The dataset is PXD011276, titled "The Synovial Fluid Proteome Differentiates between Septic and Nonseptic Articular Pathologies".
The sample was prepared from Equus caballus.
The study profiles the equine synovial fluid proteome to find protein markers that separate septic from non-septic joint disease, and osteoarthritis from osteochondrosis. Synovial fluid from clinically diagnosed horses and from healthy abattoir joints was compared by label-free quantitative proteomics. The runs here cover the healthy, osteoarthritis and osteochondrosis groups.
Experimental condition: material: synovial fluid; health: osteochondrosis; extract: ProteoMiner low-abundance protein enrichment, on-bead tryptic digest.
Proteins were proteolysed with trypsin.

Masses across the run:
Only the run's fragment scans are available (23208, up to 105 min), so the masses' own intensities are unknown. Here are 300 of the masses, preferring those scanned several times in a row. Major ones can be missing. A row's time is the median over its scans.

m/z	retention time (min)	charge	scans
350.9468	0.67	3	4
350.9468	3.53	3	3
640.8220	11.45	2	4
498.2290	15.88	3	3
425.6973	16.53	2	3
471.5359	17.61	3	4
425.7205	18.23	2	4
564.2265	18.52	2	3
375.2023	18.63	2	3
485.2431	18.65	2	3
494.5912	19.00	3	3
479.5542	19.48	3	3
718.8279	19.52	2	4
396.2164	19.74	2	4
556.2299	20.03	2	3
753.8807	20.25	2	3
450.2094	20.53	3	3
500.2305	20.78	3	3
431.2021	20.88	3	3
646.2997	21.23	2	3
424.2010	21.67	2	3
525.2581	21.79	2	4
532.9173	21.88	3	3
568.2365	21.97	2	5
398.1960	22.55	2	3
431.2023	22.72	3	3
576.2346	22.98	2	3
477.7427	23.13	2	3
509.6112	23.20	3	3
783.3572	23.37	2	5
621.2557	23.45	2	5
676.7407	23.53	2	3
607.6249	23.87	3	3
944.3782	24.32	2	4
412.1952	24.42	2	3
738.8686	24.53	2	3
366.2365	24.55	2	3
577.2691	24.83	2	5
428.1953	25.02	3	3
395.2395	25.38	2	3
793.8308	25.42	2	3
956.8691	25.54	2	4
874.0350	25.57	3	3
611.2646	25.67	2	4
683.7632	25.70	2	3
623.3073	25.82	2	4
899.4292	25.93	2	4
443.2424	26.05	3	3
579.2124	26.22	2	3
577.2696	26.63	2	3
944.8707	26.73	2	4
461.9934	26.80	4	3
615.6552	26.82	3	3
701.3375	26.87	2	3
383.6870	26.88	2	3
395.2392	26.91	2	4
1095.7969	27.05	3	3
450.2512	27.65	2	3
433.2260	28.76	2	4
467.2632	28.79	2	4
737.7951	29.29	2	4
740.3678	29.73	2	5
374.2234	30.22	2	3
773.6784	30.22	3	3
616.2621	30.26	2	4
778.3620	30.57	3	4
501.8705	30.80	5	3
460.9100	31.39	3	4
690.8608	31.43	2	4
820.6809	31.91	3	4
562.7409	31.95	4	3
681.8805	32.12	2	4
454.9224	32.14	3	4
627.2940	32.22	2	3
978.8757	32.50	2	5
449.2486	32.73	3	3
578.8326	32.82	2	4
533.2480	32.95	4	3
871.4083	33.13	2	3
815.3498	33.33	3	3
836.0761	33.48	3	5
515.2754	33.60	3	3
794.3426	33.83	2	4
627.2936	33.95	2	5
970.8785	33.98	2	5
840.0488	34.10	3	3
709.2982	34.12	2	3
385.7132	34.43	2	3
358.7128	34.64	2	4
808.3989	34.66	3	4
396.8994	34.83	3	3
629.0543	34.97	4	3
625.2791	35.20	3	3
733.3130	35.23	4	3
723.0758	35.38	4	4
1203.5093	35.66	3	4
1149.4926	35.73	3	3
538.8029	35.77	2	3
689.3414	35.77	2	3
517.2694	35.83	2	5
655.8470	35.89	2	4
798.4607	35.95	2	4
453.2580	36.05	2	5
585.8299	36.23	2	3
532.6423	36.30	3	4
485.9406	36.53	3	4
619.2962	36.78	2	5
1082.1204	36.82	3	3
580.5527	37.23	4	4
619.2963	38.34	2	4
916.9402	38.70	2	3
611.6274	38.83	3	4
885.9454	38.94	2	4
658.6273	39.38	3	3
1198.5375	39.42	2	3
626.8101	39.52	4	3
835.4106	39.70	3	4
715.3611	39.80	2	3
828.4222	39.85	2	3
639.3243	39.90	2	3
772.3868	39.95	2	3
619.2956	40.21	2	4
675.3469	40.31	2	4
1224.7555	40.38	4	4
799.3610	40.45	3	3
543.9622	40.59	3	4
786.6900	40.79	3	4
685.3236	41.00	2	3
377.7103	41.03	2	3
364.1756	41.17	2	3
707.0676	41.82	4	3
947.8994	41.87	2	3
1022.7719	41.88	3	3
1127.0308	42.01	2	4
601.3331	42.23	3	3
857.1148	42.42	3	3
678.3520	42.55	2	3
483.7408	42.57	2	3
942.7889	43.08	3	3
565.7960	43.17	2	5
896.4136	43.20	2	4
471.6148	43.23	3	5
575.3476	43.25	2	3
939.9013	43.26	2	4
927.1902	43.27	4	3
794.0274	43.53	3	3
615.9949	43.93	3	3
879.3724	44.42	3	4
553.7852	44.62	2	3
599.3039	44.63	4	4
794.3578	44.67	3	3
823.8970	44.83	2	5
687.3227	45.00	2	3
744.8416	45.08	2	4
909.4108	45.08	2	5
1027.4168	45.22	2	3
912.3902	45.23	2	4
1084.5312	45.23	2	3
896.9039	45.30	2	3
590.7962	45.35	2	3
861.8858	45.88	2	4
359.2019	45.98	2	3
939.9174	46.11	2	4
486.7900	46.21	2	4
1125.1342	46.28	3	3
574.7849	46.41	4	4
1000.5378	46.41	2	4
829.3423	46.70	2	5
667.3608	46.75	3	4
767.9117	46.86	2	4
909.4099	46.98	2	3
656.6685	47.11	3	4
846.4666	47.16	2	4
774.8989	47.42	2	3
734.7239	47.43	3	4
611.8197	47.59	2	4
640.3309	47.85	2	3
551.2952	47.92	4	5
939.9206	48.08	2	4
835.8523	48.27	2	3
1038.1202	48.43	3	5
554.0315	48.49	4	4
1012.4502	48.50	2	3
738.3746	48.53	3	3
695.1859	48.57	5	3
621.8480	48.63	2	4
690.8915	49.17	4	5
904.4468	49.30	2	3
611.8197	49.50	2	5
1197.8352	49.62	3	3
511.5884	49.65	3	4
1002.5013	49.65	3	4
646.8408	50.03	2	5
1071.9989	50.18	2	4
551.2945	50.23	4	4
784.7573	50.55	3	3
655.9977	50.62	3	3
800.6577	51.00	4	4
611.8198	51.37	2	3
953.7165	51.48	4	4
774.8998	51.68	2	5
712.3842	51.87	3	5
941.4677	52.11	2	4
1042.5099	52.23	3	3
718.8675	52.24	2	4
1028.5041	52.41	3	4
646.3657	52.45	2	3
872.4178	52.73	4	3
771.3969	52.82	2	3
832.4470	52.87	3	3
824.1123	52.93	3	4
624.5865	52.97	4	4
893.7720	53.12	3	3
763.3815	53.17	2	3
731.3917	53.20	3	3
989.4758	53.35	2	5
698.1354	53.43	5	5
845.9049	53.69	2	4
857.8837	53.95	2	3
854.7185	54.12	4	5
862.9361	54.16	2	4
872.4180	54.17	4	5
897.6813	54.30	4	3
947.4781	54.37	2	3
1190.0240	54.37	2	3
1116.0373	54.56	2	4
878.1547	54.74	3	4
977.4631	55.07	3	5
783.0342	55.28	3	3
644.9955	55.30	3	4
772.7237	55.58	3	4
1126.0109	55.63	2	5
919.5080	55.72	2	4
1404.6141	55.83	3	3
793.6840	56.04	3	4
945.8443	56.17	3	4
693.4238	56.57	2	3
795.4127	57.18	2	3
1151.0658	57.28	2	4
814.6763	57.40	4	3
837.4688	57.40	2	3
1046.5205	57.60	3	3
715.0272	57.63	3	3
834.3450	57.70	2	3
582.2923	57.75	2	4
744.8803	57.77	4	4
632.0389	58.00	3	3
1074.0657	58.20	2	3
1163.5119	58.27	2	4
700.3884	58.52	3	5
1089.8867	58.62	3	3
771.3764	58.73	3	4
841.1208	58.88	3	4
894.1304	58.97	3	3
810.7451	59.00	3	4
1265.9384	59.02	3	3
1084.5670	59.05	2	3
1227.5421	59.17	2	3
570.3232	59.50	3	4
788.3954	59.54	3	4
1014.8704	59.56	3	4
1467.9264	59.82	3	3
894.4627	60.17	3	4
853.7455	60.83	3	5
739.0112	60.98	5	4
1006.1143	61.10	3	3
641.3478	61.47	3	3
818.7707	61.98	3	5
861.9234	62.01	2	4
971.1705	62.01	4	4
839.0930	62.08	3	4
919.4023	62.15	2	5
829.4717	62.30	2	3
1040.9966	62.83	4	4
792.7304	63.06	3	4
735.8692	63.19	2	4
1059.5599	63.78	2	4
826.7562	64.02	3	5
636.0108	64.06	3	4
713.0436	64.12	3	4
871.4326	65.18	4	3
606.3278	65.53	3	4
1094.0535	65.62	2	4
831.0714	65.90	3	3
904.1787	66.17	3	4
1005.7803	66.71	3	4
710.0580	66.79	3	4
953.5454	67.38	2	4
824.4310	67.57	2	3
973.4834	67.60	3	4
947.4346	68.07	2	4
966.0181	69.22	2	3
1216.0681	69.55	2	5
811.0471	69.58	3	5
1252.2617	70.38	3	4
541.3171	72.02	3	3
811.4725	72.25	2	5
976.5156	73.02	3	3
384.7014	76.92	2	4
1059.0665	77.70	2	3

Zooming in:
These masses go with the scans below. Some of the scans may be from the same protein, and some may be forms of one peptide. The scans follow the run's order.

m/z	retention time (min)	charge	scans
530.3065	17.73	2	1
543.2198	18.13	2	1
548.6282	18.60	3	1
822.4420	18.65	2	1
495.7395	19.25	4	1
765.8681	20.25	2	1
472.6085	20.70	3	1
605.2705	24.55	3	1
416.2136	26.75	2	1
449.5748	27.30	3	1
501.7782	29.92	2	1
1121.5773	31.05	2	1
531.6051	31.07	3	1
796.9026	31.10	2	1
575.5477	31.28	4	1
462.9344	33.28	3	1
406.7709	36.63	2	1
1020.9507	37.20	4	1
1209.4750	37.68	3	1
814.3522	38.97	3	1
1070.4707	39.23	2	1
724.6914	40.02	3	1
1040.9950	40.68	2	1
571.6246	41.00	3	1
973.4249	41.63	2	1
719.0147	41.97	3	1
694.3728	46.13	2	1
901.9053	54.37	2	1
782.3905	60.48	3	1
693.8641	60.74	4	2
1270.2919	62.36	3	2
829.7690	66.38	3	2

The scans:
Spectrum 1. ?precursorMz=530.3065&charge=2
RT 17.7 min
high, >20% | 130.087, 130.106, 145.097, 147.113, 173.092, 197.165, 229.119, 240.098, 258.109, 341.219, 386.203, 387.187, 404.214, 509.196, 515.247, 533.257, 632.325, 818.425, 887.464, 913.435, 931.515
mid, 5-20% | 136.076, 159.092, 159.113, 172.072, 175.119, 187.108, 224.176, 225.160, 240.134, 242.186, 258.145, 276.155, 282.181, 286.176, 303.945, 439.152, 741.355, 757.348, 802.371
Interpretation: KLSVVEQEK
Match probability: 99%
Ion assignments: {"y1-NH3": 130.087, "y1": 147.113, "int SV-CO": 159.113, "int SV": 187.108, "b2-H2O": 224.176, "b2-NH3": 225.160, "int VE": 229.119, "int EQ-H2O": 240.098, "b2": 242.186, "int EQ": 258.109, "y2-H2O": 258.145, "y2": 276.155, "int SVV": 286.176, "y3-H2O": 386.203, "y3-NH3": 387.187, "y3": 404.214, "y4-H2O": 515.247, "y4": 533.257, "y5": 632.325, "y7": 818.425, "y8": 931.515}

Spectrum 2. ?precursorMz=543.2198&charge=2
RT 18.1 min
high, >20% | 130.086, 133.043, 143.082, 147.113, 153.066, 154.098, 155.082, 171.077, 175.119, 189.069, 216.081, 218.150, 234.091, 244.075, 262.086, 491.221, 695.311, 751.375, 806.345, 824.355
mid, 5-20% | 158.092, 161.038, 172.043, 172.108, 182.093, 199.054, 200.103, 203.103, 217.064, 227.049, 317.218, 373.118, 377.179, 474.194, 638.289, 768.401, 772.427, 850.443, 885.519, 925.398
Interpretation: C[Carbamidomethyl]TEGFNSDR
Match probability: 99%
Ion assignments: {"a1": 133.043, "y1-NH3": 158.092, "y1": 175.119, "a2": 234.091, "b2-H2O": 244.075, "b2": 262.086, "b3-H2O": 373.118, "y3": 377.179, "y4-NH3": 474.194, "y4": 491.221, "y5": 638.289, "y6": 695.311, "y7-H2O": 806.345, "y7": 824.355, "y8": 925.398}

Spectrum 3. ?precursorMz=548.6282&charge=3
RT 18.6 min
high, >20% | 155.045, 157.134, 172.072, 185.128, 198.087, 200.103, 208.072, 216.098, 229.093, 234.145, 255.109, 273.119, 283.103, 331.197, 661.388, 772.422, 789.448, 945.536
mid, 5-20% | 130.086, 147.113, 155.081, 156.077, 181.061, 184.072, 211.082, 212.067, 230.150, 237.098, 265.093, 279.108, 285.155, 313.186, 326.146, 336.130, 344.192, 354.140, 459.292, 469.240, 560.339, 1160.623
Interpretation: GNGAAISQGVQTTKPSK
Match probability: 99%
Ion assignments: {"y1-NH3": 130.086, "y1": 147.113, "b2-NH3": 155.045, "int AI-CO": 157.134, "b2": 172.072, "int AI": 185.128, "int SQ-H2O": 198.087, "int GAA": 200.103, "b3-H2O": 211.082, "b3-NH3": 212.067, "int SQ": 216.098, "b3": 229.093, "y4 2+": 230.150, "y2": 234.145, "int SQG-H2O": 255.109, "int SQG": 273.119, "b4-NH3": 283.103, "int QGV": 285.155, "y3-H2O": 313.186, "y3": 331.197, "b5-NH3": 354.140, "y4": 459.292, "y5": 560.339, "y6": 661.388, "y7-NH3": 772.422, "y7": 789.448, "y9": 945.536, "y11": 1160.623}

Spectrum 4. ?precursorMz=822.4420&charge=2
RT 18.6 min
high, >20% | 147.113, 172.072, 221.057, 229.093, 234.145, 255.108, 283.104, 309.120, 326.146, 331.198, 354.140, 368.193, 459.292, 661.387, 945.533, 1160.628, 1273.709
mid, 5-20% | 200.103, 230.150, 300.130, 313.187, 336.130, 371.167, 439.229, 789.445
Same neutral mass as scan 3, at another charge and at about the same time. The peaks in common include that scan's y1, y2, y3, y4, y6, y7, y9 and y11.
Interpretation: GNGAAISQGVQTTKPSK
Match probability: 99%
Ion assignments: {"y1": 147.113, "b2": 172.072, "int GAA": 200.103, "b3": 229.093, "int TK": 230.150, "y2": 234.145, "b4-NH3": 283.104, "b4": 300.130, "y3-H2O": 313.187, "y3": 331.198, "b5-NH3": 354.140, "b5": 371.167, "y4": 459.292, "y6": 661.387, "y7": 789.445, "y9": 945.533, "y11": 1160.628, "y12": 1273.709}

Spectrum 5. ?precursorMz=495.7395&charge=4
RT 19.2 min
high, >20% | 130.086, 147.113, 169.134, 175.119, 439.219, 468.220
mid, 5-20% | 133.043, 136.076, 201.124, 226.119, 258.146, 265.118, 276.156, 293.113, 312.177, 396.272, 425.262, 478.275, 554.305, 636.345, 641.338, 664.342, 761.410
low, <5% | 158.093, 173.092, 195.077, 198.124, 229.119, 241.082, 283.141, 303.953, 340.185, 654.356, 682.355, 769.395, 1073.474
Interpretation: EEARPVPQGSC[Carbamidomethyl]QSELHR
Match probability: 99%
Ion assignments: {"imm(C(cam))": 133.043, "y1-NH3": 158.093, "y1": 175.119, "b2-H2O": 241.082, "b5-H2O 2+": 283.141, "y2": 312.177, "y3": 425.262, "b4-H2O": 468.220, "y4": 554.305, "y5": 641.338, "a6": 654.356, "b6-H2O": 664.342, "b6": 682.355, "y6": 769.395, "y9": 1073.474}

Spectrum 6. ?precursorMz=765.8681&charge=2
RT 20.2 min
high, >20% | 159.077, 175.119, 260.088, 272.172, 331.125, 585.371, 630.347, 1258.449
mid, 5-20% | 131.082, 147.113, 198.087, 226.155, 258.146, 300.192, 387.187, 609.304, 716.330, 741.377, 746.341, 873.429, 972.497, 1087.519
Interpretation: ASGDLDVDQPKEEK
Match probability: 99%
Ion assignments: {"a2": 131.082, "y1": 147.113, "b2": 159.077, "b3-H2O": 198.087, "int PK": 226.155, "y2-H2O": 258.146, "int SGD": 260.088, "b4": 331.125, "y3-H2O": 387.187, "y5": 630.347, "y6-NH3": 741.377, "y7": 873.429, "y8": 972.497, "y9": 1087.519}

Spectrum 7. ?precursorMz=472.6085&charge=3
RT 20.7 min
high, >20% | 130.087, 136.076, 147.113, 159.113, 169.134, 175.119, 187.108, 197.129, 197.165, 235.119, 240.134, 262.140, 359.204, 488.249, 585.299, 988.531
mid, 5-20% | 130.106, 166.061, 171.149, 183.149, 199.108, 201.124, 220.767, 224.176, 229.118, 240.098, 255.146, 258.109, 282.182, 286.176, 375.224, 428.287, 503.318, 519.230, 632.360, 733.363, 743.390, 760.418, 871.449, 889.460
Relative to scan 1, this peptide measures about 356.21 Da heavier. Shared peaks include scan 1's y1. Moved by the same mass: scan 1's y2 to 632.360 (y5 here), y3 to 760.418 (y6 here), y4 to 889.460 (y7 here), y5 to 988.531 (y8 here).
Interpretation: KLSVVEQEKIDK
Match probability: 99%
Ion assignments: {"y1-NH3": 130.087, "y1": 147.113, "b2-H2O": 224.176, "y2": 262.140, "int SVV": 286.176, "y3": 375.224, "b4": 428.287, "y4": 503.318, "y5": 632.360, "y6-NH3": 743.390, "y6": 760.418, "y7-H2O": 871.449, "y7": 889.460, "y8": 988.531}

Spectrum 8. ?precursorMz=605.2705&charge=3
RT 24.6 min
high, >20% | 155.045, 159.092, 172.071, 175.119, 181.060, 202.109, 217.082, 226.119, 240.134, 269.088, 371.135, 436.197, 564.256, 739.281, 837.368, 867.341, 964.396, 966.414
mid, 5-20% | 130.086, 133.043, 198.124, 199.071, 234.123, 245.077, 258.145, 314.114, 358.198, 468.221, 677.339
Interpretation: GNNFASEKEC[Carbamidomethyl]LQTC[Carbamidomethyl]R
Match probability: 99%
Ion assignments: {"imm(C(cam))": 133.043, "b2-NH3": 155.045, "b2": 172.071, "y1": 175.119, "int SE-H2O": 199.071, "int SE": 217.082, "int EK-H2O": 240.134, "int EK": 258.145, "b3-NH3": 269.088, "y3": 436.197, "y4": 564.256, "y5": 677.339, "y6": 837.368, "y7": 966.414}

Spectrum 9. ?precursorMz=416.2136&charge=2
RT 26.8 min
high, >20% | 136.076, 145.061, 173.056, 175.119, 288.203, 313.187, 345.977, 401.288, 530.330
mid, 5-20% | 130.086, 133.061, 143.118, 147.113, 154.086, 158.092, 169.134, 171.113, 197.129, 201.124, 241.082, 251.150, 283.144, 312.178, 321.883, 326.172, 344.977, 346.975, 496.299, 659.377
Interpretation: GDEELLR
Match probability: 99%
Ion assignments: {"a2": 145.061, "y1-NH3": 158.092, "b2": 173.056, "y1": 175.119, "y2": 288.203, "y3": 401.288, "y4": 530.330, "y5": 659.377}

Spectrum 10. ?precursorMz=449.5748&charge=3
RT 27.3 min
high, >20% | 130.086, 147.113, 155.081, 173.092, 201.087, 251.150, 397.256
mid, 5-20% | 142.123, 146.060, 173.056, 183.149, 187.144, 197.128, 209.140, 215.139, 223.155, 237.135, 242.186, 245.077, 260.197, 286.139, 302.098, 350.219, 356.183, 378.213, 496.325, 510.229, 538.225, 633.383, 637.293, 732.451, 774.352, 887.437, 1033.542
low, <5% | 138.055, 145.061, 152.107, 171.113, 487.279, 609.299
Interpretation: AEIGDEVHVHLK
Match probability: 99%
Ion assignments: {"y1-NH3": 130.086, "int GD-CO": 145.061, "y1": 147.113, "int IG": 171.113, "int GD": 173.056, "a2": 173.092, "b2": 201.087, "int VH-CO": 209.140, "int HL-CO": 223.155, "int VH": 237.135, "y2-H2O": 242.186, "int DE": 245.077, "int HL": 251.150, "y2": 260.197, "int IGD": 286.139, "int GDE": 302.098, "int VHL": 350.219, "y3": 397.256, "int HVHL": 487.279, "y4": 496.325, "y5": 633.383, "y6": 732.451, "y9": 1033.542}

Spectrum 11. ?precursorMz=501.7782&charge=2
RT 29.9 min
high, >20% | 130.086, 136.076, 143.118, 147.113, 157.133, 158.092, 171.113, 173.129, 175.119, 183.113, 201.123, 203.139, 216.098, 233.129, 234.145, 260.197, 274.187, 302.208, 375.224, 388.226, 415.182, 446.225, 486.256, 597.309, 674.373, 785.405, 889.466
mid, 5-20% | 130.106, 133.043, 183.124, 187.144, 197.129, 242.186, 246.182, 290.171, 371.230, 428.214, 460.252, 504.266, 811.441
Interpretation: ISQGLEDLK
Match probability: 99%
Ion assignments: {"y1-NH3": 130.086, "int GL-CO": 143.118, "y1": 147.113, "int GL": 171.113, "a2": 173.129, "b2-H2O": 183.113, "b2": 201.123, "int SQ": 216.098, "y2-H2O": 242.186, "y2": 260.197, "y3": 375.224, "int GLED": 415.182, "int QGLE": 428.214, "y4-H2O": 486.256, "y4": 504.266, "y6": 674.373, "y7-NH3": 785.405, "y8": 889.466}

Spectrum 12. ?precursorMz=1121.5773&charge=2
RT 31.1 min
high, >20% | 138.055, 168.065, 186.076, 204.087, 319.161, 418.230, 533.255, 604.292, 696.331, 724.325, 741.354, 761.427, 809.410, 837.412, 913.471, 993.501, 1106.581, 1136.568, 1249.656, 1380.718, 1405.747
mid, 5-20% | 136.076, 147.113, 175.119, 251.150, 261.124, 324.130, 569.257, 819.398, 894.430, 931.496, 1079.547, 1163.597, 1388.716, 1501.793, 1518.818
Interpretation: KAEEEHLGVLGPQLHADVGDK
Match probability: 99%
Ion assignments: {"y1": 147.113, "int HL": 251.150, "y3": 319.161, "int HAD": 324.130, "y4": 418.230, "y5": 533.255, "b5-H2O": 569.257, "y6": 604.292, "a6": 696.331, "b6": 724.325, "y7": 741.354, "a7": 809.410, "b7-H2O": 819.398, "b7": 837.412, "b8": 894.430, "b9": 993.501, "y10": 1079.547, "b10": 1106.581, "y11": 1136.568, "b11": 1163.597, "y12": 1249.656, "b13": 1388.716, "y14": 1405.747, "b14": 1501.793, "y15": 1518.818}

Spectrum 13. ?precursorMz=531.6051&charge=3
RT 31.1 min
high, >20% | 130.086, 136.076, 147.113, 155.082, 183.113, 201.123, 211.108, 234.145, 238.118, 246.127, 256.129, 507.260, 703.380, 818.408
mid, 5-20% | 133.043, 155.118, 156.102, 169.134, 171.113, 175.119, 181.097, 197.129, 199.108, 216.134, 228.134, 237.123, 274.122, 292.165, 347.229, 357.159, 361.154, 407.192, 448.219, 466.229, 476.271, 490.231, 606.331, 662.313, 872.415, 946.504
Interpretation: EVGPTYKDPVC[Carbamidomethyl]LSK
Match probability: 99%
Ion assignments: {"y1-NH3": 130.086, "imm(C(cam))": 133.043, "imm(Y)": 136.076, "y1": 147.113, "int GP": 155.082, "int PV-CO": 169.134, "int PT-CO": 171.113, "int PT-H2O": 181.097, "int PV": 197.129, "int PT": 199.108, "a2": 201.123, "b2-H2O": 211.108, "y2-H2O": 216.134, "y2": 234.145, "int GPT-H2O": 238.118, "int C[Carbamidomethyl]L-CO": 246.127, "int GPT": 256.129, "int C[Carbamidomethyl]L": 274.122, "int YK": 292.165, "y3": 347.229, "int PVC[Carbamidomethyl]": 357.159, "int C[Carbamidomethyl]LS": 361.154, "int YKD": 407.192, "b5-H2O": 466.229, "y4-NH3": 490.231, "y4": 507.260, "y5": 606.331, "y6": 703.380, "y7": 818.408, "b8-H2O": 872.415, "y8": 946.504}

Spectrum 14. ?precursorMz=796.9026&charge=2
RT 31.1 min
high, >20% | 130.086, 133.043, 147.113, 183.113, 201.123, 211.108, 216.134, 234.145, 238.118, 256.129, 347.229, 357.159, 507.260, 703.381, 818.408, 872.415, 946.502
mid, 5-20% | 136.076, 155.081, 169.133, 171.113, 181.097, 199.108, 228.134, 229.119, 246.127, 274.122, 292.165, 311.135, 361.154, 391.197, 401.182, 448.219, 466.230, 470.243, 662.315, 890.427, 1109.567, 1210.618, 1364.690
The same neutral mass as scan 13, at another charge and at about the same time. Recurring here: that scan's y1, y2, y3, y4, y6, y7 and y8.
Interpretation: EVGPTYKDPVC[Carbamidomethyl]LSK
Match probability: 99%
Ion assignments: {"y1-NH3": 130.086, "imm(C(cam))": 133.043, "imm(Y)": 136.076, "y1": 147.113, "int GP": 155.081, "int PT-CO": 171.113, "int PT-H2O": 181.097, "int PT": 199.108, "a2": 201.123, "b2-H2O": 211.108, "y2-H2O": 216.134, "b2": 229.119, "y2": 234.145, "int GPT-H2O": 238.118, "int C[Carbamidomethyl]L-CO": 246.127, "int GPT": 256.129, "int C[Carbamidomethyl]L": 274.122, "int YK": 292.165, "y3": 347.229, "int PVC[Carbamidomethyl]": 357.159, "int C[Carbamidomethyl]LS": 361.154, "b5-H2O": 466.230, "int PVC[Carbamidomethyl]L": 470.243, "y4": 507.260, "y6": 703.381, "y7": 818.408, "b8-H2O": 872.415, "b8": 890.427, "y8": 946.502, "y9": 1109.567, "y10": 1210.618, "y12": 1364.690}

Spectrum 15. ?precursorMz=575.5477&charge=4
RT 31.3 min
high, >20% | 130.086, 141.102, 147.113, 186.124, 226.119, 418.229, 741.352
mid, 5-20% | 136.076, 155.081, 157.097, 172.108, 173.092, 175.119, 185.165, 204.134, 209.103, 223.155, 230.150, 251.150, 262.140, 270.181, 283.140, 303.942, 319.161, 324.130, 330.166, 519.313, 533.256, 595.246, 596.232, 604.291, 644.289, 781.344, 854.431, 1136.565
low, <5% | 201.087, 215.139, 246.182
Compared with scan 12, this peptide measures about 57.02 Da heavier. Shared peaks include scan 12's y1, y3, y4, y5, y6, y7 and y11. Shifted by that mass: scan 12's b6 to 781.344.
Interpretation: [Carbamidomethyl]-KAEEEHLGVLGPQLHADVGDK
Match probability: 90%
Ion assignments: {"y1-NH3": 130.086, "y1": 147.113, "int GP": 155.081, "int GV": 157.097, "int AE-CO": 173.092, "b1": 186.124, "int AE": 201.087, "int HA": 209.103, "int HL-CO": 223.155, "int PQ": 226.119, "int HL": 251.150, "y2": 262.140, "int LGV": 270.181, "int GPQ": 283.140, "y3": 319.161, "int HAD": 324.130, "y4": 418.229, "y5": 533.256, "y6": 604.291, "b5": 644.289, "y7": 741.352, "b6": 781.344, "y8": 854.431, "y11": 1136.565}

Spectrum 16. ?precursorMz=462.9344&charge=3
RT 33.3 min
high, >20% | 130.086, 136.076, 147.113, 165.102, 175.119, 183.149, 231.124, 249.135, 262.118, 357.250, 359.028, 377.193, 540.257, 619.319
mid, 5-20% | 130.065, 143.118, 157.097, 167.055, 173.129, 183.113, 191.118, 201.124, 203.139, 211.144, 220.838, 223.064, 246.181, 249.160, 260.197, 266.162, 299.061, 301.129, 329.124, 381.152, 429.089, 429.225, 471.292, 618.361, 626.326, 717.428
Interpretation: KHYLQVFNPIK
Match probability: 99%
Ion assignments: {"y1-NH3": 130.086, "imm(Y)": 136.076, "y1": 147.113, "int PI-CO": 183.149, "int PI": 211.144, "b2-NH3": 249.135, "y2": 260.197, "int FN": 262.118, "b2": 266.162, "int HY": 301.129, "y3": 357.250, "b3": 429.225, "y4": 471.292, "y5": 618.361, "y6": 717.428}

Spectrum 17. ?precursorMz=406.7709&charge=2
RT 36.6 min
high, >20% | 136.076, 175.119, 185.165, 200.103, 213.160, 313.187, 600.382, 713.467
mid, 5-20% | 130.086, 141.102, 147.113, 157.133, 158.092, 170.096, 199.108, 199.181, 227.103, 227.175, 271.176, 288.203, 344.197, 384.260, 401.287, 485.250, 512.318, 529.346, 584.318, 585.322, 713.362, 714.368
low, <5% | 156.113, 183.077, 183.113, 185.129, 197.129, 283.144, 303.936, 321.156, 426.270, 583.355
Interpretation: VLAQLLR
Match probability: 99%
Ion assignments: {"int LA-CO": 157.133, "y1-NH3": 158.092, "y1": 175.119, "int LA": 185.129, "a2": 185.165, "int LL-CO": 199.181, "int AQ": 200.103, "b2": 213.160, "int LL": 227.175, "y2-NH3": 271.176, "y2": 288.203, "int LAQ": 313.187, "y3-NH3": 384.260, "y3": 401.287, "int LAQL": 426.270, "y4-NH3": 512.318, "y4": 529.346, "y5-NH3": 583.355, "y5": 600.382, "y6": 713.467}

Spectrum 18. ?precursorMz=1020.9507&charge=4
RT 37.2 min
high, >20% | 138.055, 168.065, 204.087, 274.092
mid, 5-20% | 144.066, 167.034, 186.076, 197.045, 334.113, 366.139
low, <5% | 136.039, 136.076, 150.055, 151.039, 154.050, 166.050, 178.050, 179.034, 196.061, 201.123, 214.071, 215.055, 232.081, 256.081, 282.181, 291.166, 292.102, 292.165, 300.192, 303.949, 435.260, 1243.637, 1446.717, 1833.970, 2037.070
Interpretation: LSVYKPLAGN[Glycan:HexNAc5Hex4NeuAc2]HSLYGSK selected as M+1
Match probability: 90%
Ion assignments: {"imm(Y)": 136.076, "ox HexNAc fragment": 138.055, "ox HexNAc fragment": 144.066, "ox HexNAc-2H2O": 168.065, "ox HexNAc-H2O": 186.076, "b2": 201.123, "ox HexNAc": 204.087, "ox NeuAc-H2O": 274.092, "b3-H2O": 282.181, "y3": 291.166, "ox NeuAc": 292.102, "int YK": 292.165, "b3": 300.192, "ox HexHexNAc": 366.139, "y12": 1243.637, "Y0": 1833.970, "Y1": 2037.070}

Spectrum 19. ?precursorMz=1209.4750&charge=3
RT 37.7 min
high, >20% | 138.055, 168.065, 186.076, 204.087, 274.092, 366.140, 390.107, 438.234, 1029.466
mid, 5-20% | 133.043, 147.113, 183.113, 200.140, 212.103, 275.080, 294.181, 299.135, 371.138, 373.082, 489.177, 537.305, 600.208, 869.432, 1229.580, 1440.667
Interpretation: none found

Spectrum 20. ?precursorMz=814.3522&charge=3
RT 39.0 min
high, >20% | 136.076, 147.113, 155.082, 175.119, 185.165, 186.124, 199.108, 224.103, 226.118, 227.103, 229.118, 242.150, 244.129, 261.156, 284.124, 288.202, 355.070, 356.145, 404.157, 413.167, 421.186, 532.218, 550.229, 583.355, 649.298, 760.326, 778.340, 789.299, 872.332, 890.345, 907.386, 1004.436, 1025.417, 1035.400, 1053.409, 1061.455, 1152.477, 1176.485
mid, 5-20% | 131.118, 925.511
Interpretation: ATFGC[Carbamidomethyl]HDTYVLDGPEEVEC[Carbamidomethyl]NK
Match probability: 99%
Ion assignments: {"imm(Y)": 136.076, "y1": 147.113, "b2-H2O": 155.082, "int PE-CO": 199.108, "int PE": 227.103, "int LD": 229.118, "y2-NH3": 244.129, "y2": 261.156, "int GPE": 284.124, "int PEE": 356.145, "y3-NH3": 404.157, "int GPEE": 413.167, "y3": 421.186, "y4-H2O": 532.218, "y4": 550.229, "y5": 649.298, "y6-H2O": 760.326, "y6": 778.340, "b7": 789.299, "b8-H2O": 872.332, "b8": 890.345, "y7": 907.386, "y8": 1004.436, "a9": 1025.417, "b9-H2O": 1035.400, "b9": 1053.409, "y9": 1061.455, "b10": 1152.477, "y10": 1176.485}

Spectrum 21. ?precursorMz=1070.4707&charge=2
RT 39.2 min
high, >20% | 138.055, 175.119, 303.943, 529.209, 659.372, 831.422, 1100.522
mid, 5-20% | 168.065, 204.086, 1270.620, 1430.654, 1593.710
Interpretation: EC[Carbamidomethyl]KEYC[Carbamidomethyl]GIPGDGDEELLR
Match probability: 90%
Ion assignments: {"y1": 175.119, "b4-H2O": 529.209, "y5": 659.372, "y7": 831.422, "y10": 1100.522, "y12": 1270.620, "y13": 1430.654, "y14": 1593.710}

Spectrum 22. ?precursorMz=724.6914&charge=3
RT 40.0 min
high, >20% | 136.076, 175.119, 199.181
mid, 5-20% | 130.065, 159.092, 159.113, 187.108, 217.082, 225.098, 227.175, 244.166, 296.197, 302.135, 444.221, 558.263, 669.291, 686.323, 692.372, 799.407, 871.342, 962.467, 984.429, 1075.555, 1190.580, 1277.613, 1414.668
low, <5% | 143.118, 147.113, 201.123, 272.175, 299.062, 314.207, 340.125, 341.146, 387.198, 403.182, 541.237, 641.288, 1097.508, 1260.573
Interpretation: LISVDTEHSDIYLQNGPDR
Match probability: 99%
Ion assignments: {"imm(Y)": 136.076, "int SV-CO": 159.113, "y1": 175.119, "int SV": 187.108, "a2": 199.181, "int IS": 201.123, "int DT": 217.082, "int HS": 225.098, "b2": 227.175, "b3-H2O": 296.197, "int SVD": 302.135, "b3": 314.207, "int HSD": 340.125, "y3": 387.198, "int SVDT": 403.182, "y4": 444.221, "y5-NH3": 541.237, "y5": 558.263, "y6-NH3": 669.291, "y6": 686.323, "y7": 799.407, "y8": 962.467, "y9": 1075.555, "b10": 1097.508, "y10": 1190.580, "y11": 1277.613, "y12": 1414.668}

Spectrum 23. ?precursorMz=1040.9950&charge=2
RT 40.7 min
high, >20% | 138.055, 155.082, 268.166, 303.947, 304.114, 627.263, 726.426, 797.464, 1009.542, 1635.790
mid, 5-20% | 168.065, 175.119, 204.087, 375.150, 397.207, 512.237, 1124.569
Interpretation: TSDAAPGLEDDPDAPAAQLAR
Match probability: 90%
Ion assignments: {"int PG": 155.082, "y1": 175.119, "int PGL": 268.166, "b3": 304.114, "b4": 375.150, "int PGLE": 397.207, "int PGLED": 512.237, "int PGLEDD": 627.263, "y7": 726.426, "y8": 797.464, "y10": 1009.542, "y11": 1124.569, "y16": 1635.790}

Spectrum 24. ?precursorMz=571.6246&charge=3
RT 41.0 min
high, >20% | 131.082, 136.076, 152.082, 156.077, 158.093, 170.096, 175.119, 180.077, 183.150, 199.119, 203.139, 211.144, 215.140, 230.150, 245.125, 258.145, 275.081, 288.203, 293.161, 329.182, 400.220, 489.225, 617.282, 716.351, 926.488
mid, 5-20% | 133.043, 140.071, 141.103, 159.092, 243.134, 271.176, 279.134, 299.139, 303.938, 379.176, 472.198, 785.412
Interpretation: [Carbamidomethyl]-TVAAC[Carbamidomethyl]NLPIVQGPC[Carbamidomethyl]R
Match probability: 75%
Ion assignments: {"a1": 131.082, "imm(C(cam))": 133.043, "y1-NH3": 158.093, "y1": 175.119, "int LP-CO": 183.150, "int LP": 211.144, "a2": 230.150, "b2": 258.145, "int C[Carbamidomethyl]N": 275.081, "b3": 329.182, "b4": 400.220, "y4-NH3": 472.198, "y4": 489.225, "y5": 617.282, "y6": 716.351, "y8": 926.488}

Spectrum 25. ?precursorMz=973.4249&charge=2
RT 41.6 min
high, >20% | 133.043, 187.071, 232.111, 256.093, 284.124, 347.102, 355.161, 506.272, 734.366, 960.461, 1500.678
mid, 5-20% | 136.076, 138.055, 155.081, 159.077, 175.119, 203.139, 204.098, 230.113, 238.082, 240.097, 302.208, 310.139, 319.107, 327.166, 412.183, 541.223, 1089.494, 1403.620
Interpretation: GEC[Carbamidomethyl]VPGEQEPEPMPFSR
Match probability: 99%
Ion assignments: {"imm(C(cam))": 133.043, "int PG": 155.081, "a2": 159.077, "y1": 175.119, "b2": 187.071, "int PGE": 284.124, "a3": 319.107, "b3": 347.102, "int QEP": 355.161, "int PGEQ": 412.183, "y4": 506.272, "int PGEQE": 541.223, "y6": 734.366, "y8": 960.461, "y9": 1089.494, "y12": 1403.620, "y13": 1500.678}

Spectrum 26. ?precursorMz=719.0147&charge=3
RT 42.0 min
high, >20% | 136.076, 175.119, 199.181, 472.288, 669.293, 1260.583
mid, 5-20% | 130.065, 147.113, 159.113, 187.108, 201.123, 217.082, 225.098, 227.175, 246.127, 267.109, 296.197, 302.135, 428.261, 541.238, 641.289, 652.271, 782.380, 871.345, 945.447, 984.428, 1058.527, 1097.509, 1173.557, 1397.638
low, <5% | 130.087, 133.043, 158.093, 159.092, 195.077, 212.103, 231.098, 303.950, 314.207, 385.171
Relative to scan 22, the neutral mass is about 17.03 Da lighter. Shared peaks include that scan's b2, b3, b10 and y1. Moved by the same mass: scan 22's y5 to 541.238, y6 to 669.293, y7 to 782.380, y8 to 945.447, y9 to 1058.527.
Interpretation: LISVDTEHSDIYLQN[Ammonia-loss]GPDR
Match probability: 65%
Ion assignments: {"imm(Y)": 136.076, "y1-NH3": 158.093, "int SV-CO": 159.113, "y1": 175.119, "int SV": 187.108, "a2": 199.181, "int IS": 201.123, "int DT": 217.082, "int HS": 225.098, "b2": 227.175, "int TE": 231.098, "int EH": 267.109, "b3-H2O": 296.197, "int SVD": 302.135, "b3": 314.207, "y5": 541.238, "y6-NH3": 652.271, "y6": 669.293, "y7": 782.380, "y8": 945.447, "y9": 1058.527, "b10": 1097.509, "y10": 1173.557, "y11": 1260.583, "y12": 1397.638}

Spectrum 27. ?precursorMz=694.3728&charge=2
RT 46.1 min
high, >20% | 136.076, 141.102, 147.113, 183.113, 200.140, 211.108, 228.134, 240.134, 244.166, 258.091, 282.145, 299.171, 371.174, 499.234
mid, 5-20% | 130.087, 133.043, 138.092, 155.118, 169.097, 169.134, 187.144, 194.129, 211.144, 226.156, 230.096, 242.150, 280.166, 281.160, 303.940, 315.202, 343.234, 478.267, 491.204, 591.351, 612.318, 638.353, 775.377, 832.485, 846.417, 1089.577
Interpretation: NLAPC[Carbamidomethyl]LQLYAPK
Match probability: 99%
Ion assignments: {"y1-NH3": 130.087, "imm(C(cam))": 133.043, "imm(Y)": 136.076, "int AP-CO": 141.102, "y1": 147.113, "int AP": 169.097, "a2": 200.140, "b2-NH3": 211.108, "y2-H2O": 226.156, "b2": 228.134, "int PC[Carbamidomethyl]-CO": 230.096, "int LQ": 242.150, "y2": 244.166, "int PC[Carbamidomethyl]": 258.091, "b3-H2O": 281.160, "b3-NH3": 282.145, "b3": 299.171, "y3": 315.202, "int PC[Carbamidomethyl]L": 371.174, "y4": 478.267, "int PC[Carbamidomethyl]LQ": 499.234, "y5": 591.351, "int PC[Carbamidomethyl]LQL": 612.318, "int PC[Carbamidomethyl]LQLY": 775.377, "y9": 1089.577}

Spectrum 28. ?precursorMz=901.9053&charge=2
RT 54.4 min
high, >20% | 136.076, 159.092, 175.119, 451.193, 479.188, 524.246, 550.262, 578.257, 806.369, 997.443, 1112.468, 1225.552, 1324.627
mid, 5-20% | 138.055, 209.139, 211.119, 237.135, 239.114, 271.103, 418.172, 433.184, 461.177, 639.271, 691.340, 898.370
Interpretation: unidentified

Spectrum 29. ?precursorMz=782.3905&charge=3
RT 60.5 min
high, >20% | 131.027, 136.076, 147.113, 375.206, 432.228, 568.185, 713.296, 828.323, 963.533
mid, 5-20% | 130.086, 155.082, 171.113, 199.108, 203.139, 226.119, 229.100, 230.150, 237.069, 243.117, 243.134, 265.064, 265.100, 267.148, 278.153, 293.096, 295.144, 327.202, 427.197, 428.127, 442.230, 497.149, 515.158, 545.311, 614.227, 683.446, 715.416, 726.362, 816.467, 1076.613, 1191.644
Interpretation: M[Oxidation]YYS[Dehydrated]AVDPTKDIFTGLIGPMK
Match probability: 45%
Alternatives: M[Oxidation]YYSAVD[Dehydrated]PTKDIFTGLIGPMK (15%)
These differ only in where the modification sits.
Ion assignments, taking the likeliest candidate: {"y1-NH3": 130.086, "imm(Y)": 136.076, "y1": 147.113, "int GP": 155.082, "int AV": 171.113, "int PT": 199.108, "int PM": 229.100, "int TK": 230.150, "y2": 278.153, "b2-H2O": 293.096, "int PTK": 327.202, "y3": 375.206, "y4": 432.228, "int DPTK": 442.230, "y5": 545.311, "b5": 614.227, "b6": 713.296, "y7": 715.416, "y8": 816.467, "b7": 828.323, "y9": 963.533, "y10": 1076.613, "y11": 1191.644}

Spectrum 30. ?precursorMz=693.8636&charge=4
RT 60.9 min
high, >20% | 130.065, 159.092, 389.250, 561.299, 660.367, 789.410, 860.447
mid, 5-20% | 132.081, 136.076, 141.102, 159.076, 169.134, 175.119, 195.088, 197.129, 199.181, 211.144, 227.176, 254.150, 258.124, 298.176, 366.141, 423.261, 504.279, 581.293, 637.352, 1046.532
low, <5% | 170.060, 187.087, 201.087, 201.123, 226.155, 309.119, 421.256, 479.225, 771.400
Interpretation: ERGPEEEHLGILGPVIWAEVGDTIR
Match probability: 90%
Ion assignments: {"imm(W)": 159.092, "int PV-CO": 169.134, "y1": 175.119, "int PV": 197.129, "int IL-CO": 199.181, "int AE": 201.087, "int IL": 227.176, "int GPV": 254.150, "int WA": 258.124, "y3": 389.250, "int HLGI": 421.256, "y4": 504.279, "y5": 561.299, "y6": 660.367, "y7-H2O": 771.400, "y7": 789.410, "y8": 860.447, "y9": 1046.532}

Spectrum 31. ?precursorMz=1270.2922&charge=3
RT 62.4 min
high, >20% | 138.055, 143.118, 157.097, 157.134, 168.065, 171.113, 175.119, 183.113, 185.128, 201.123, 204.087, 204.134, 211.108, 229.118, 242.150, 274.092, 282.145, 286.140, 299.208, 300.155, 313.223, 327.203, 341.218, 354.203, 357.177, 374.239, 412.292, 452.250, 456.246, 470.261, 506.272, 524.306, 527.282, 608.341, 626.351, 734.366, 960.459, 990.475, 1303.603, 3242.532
Relative to scan 25, this peptide measures about 1863.02 Da heavier. The peaks in common include that scan's y1, y4, y6 and y8.
Interpretation: EVALGVGIPGDSIVTLADRGEC[Carbamidomethyl]VPGEQEPEPMPFSR
Match probability: 60%
Ion assignments: {"int VA-CO": 143.118, "int GV": 157.097, "int AL-CO": 157.134, "int VA": 171.113, "y1": 175.119, "int AL": 185.128, "a2": 201.123, "b2-H2O": 211.108, "b2": 229.118, "int ALG": 242.150, "b3-H2O": 282.145, "b3": 300.155, "int LGVG": 327.203, "int VALG": 341.218, "b5-H2O": 452.250, "b5": 470.261, "y4": 506.272, "b7-H2O": 608.341, "b7": 626.351, "y6": 734.366, "y8": 960.459}

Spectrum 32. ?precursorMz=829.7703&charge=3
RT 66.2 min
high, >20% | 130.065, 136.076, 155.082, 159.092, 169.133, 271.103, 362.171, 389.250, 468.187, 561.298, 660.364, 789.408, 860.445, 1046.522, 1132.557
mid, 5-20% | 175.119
Relative to scan 30, the neutral mass is about 285.14 Da lighter. The peaks in common include that scan's y1, y3, y5, y6, y7, y8 and y9.
Interpretation: GPEEEHLGILGPVIWAEVGDTIR
Match probability: 90%
Ion assignments: {"b2": 155.082, "imm(W)": 159.092, "y1": 175.119, "y3": 389.250, "y5": 561.298, "y6": 660.364, "y7": 789.408, "y8": 860.445, "y9": 1046.522, "b11": 1132.557}

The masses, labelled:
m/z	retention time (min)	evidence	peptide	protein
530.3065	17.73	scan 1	KLSVVEQEK	ENO1
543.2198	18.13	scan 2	C[Carbamidomethyl]TEGFNSDR	VTN
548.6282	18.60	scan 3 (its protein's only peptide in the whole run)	GNGAAISQGVQTTKPSK	IGL (rests on one peptide)
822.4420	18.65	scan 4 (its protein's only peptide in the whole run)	GNGAAISQGVQTTKPSK	IGL (rests on one peptide)
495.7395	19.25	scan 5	EEARPVPQGSC[Carbamidomethyl]QSELHR	IGFBP4
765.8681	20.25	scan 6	ASGDLDVDQPKEEK	LTBP1
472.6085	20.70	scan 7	KLSVVEQEKIDK	ENO1
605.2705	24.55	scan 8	GNNFASEKEC[Carbamidomethyl]LQTC[Carbamidomethyl]R	AMBP
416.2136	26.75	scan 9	GDEELLR	AMBP
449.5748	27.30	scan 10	AEIGDEVHVHLK	Ceruloplasmin (F6PQ46)
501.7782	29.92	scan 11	ISQGLEDLK	ANTXR2
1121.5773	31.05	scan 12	KAEEEHLGVLGPQLHADVGDK	Ceruloplasmin (F6PQ46)
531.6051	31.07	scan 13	EVGPTYKDPVC[Carbamidomethyl]LSK	Ceruloplasmin (F6PQ46)
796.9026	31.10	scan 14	EVGPTYKDPVC[Carbamidomethyl]LSK	Ceruloplasmin (F6PQ46)
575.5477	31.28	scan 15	[Carbamidomethyl]-KAEEEHLGVLGPQLHADVGDK	Ceruloplasmin (F6PQ46)
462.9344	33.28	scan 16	KHYLQVFNPIK	Ceruloplasmin (F6PQ46)
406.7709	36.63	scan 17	VLAQLLR	PCSK1N
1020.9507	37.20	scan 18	LSVYKPLAGN[Glycan:HexNAc5Hex4NeuAc2]HSLYGSK selected as M+1	APOH
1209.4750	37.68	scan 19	unlabelled	-
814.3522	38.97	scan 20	ATFGC[Carbamidomethyl]HDTYVLDGPEEVEC[Carbamidomethyl]NK	APOH
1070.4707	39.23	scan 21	EC[Carbamidomethyl]KEYC[Carbamidomethyl]GIPGDGDEELLR	AMBP
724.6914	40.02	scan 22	LISVDTEHSDIYLQNGPDR	Ceruloplasmin (F6PQ46)
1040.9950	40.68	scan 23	TSDAAPGLEDDPDAPAAQLAR	PCSK1N
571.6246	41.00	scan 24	[Carbamidomethyl]-TVAAC[Carbamidomethyl]NLPIVQGPC[Carbamidomethyl]R (uncertain)	AMBP, if the peptide is right
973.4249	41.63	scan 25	GEC[Carbamidomethyl]VPGEQEPEPMPFSR	AMBP
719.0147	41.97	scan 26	LISVDTEHSDIYLQN[Ammonia-loss]GPDR (uncertain)	Ceruloplasmin (F6PQ46), if the peptide is right
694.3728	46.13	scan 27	NLAPC[Carbamidomethyl]LQLYAPK	IFI30
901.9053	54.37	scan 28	unlabelled	-
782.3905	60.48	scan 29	M[Oxidation]YYS[Dehydrated]AVDPTKDIFTGLIGPMK (only a guess)	Ceruloplasmin (F6PQ46), if the peptide is right
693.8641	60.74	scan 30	ERGPEEEHLGILGPVIWAEVGDTIR	Ceruloplasmin (F6PQ46)
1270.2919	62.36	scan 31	EVALGVGIPGDSIVTLADRGEC[Carbamidomethyl]VPGEQEPEPMPFSR (uncertain)	AMBP, if the peptide is right
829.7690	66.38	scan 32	GPEEEHLGILGPVIWAEVGDTIR	Ceruloplasmin (F6PQ46)

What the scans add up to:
- Scans 1 and 7: 2 peptides of phosphopyruvate hydratase (ENO1, A0A3Q2IEM4). These scans cover residues 204-215 of its 557 residues.
- Scans 8, 9, 21 and 25: 4 peptides of Protein AMBP (AMBP, A0A5F5PEG5). These scans cover residues 186-202, 268-282 and 332-349 of its 352 residues. Scans 24 and 31 may belong here too.
- Scans 10, 12, 13, 14, 15, 16, 22, 30 and 32: 7 peptides of Ceruloplasmin (CP, F6PQ46). These scans cover residues 43-61, 98-109, 437-461, 523-536, 799-819 and 900-910 of its 1066 residues. Scans 26 and 29 may belong here too.
- Scans 17 and 23: 2 peptides of Proprotein convertase subtilisin/kexin type 1 inhibitor (PCSK1N, A0A3Q2HJY4). These scans cover residues 105-111 and 118-138 of its 260 residues.
- Scans 18 and 20: 2 peptides of Beta-2-glycoprotein 1 (APOH, F6Z041). These scans cover residues 153-169 and 230-250 of its 345 residues.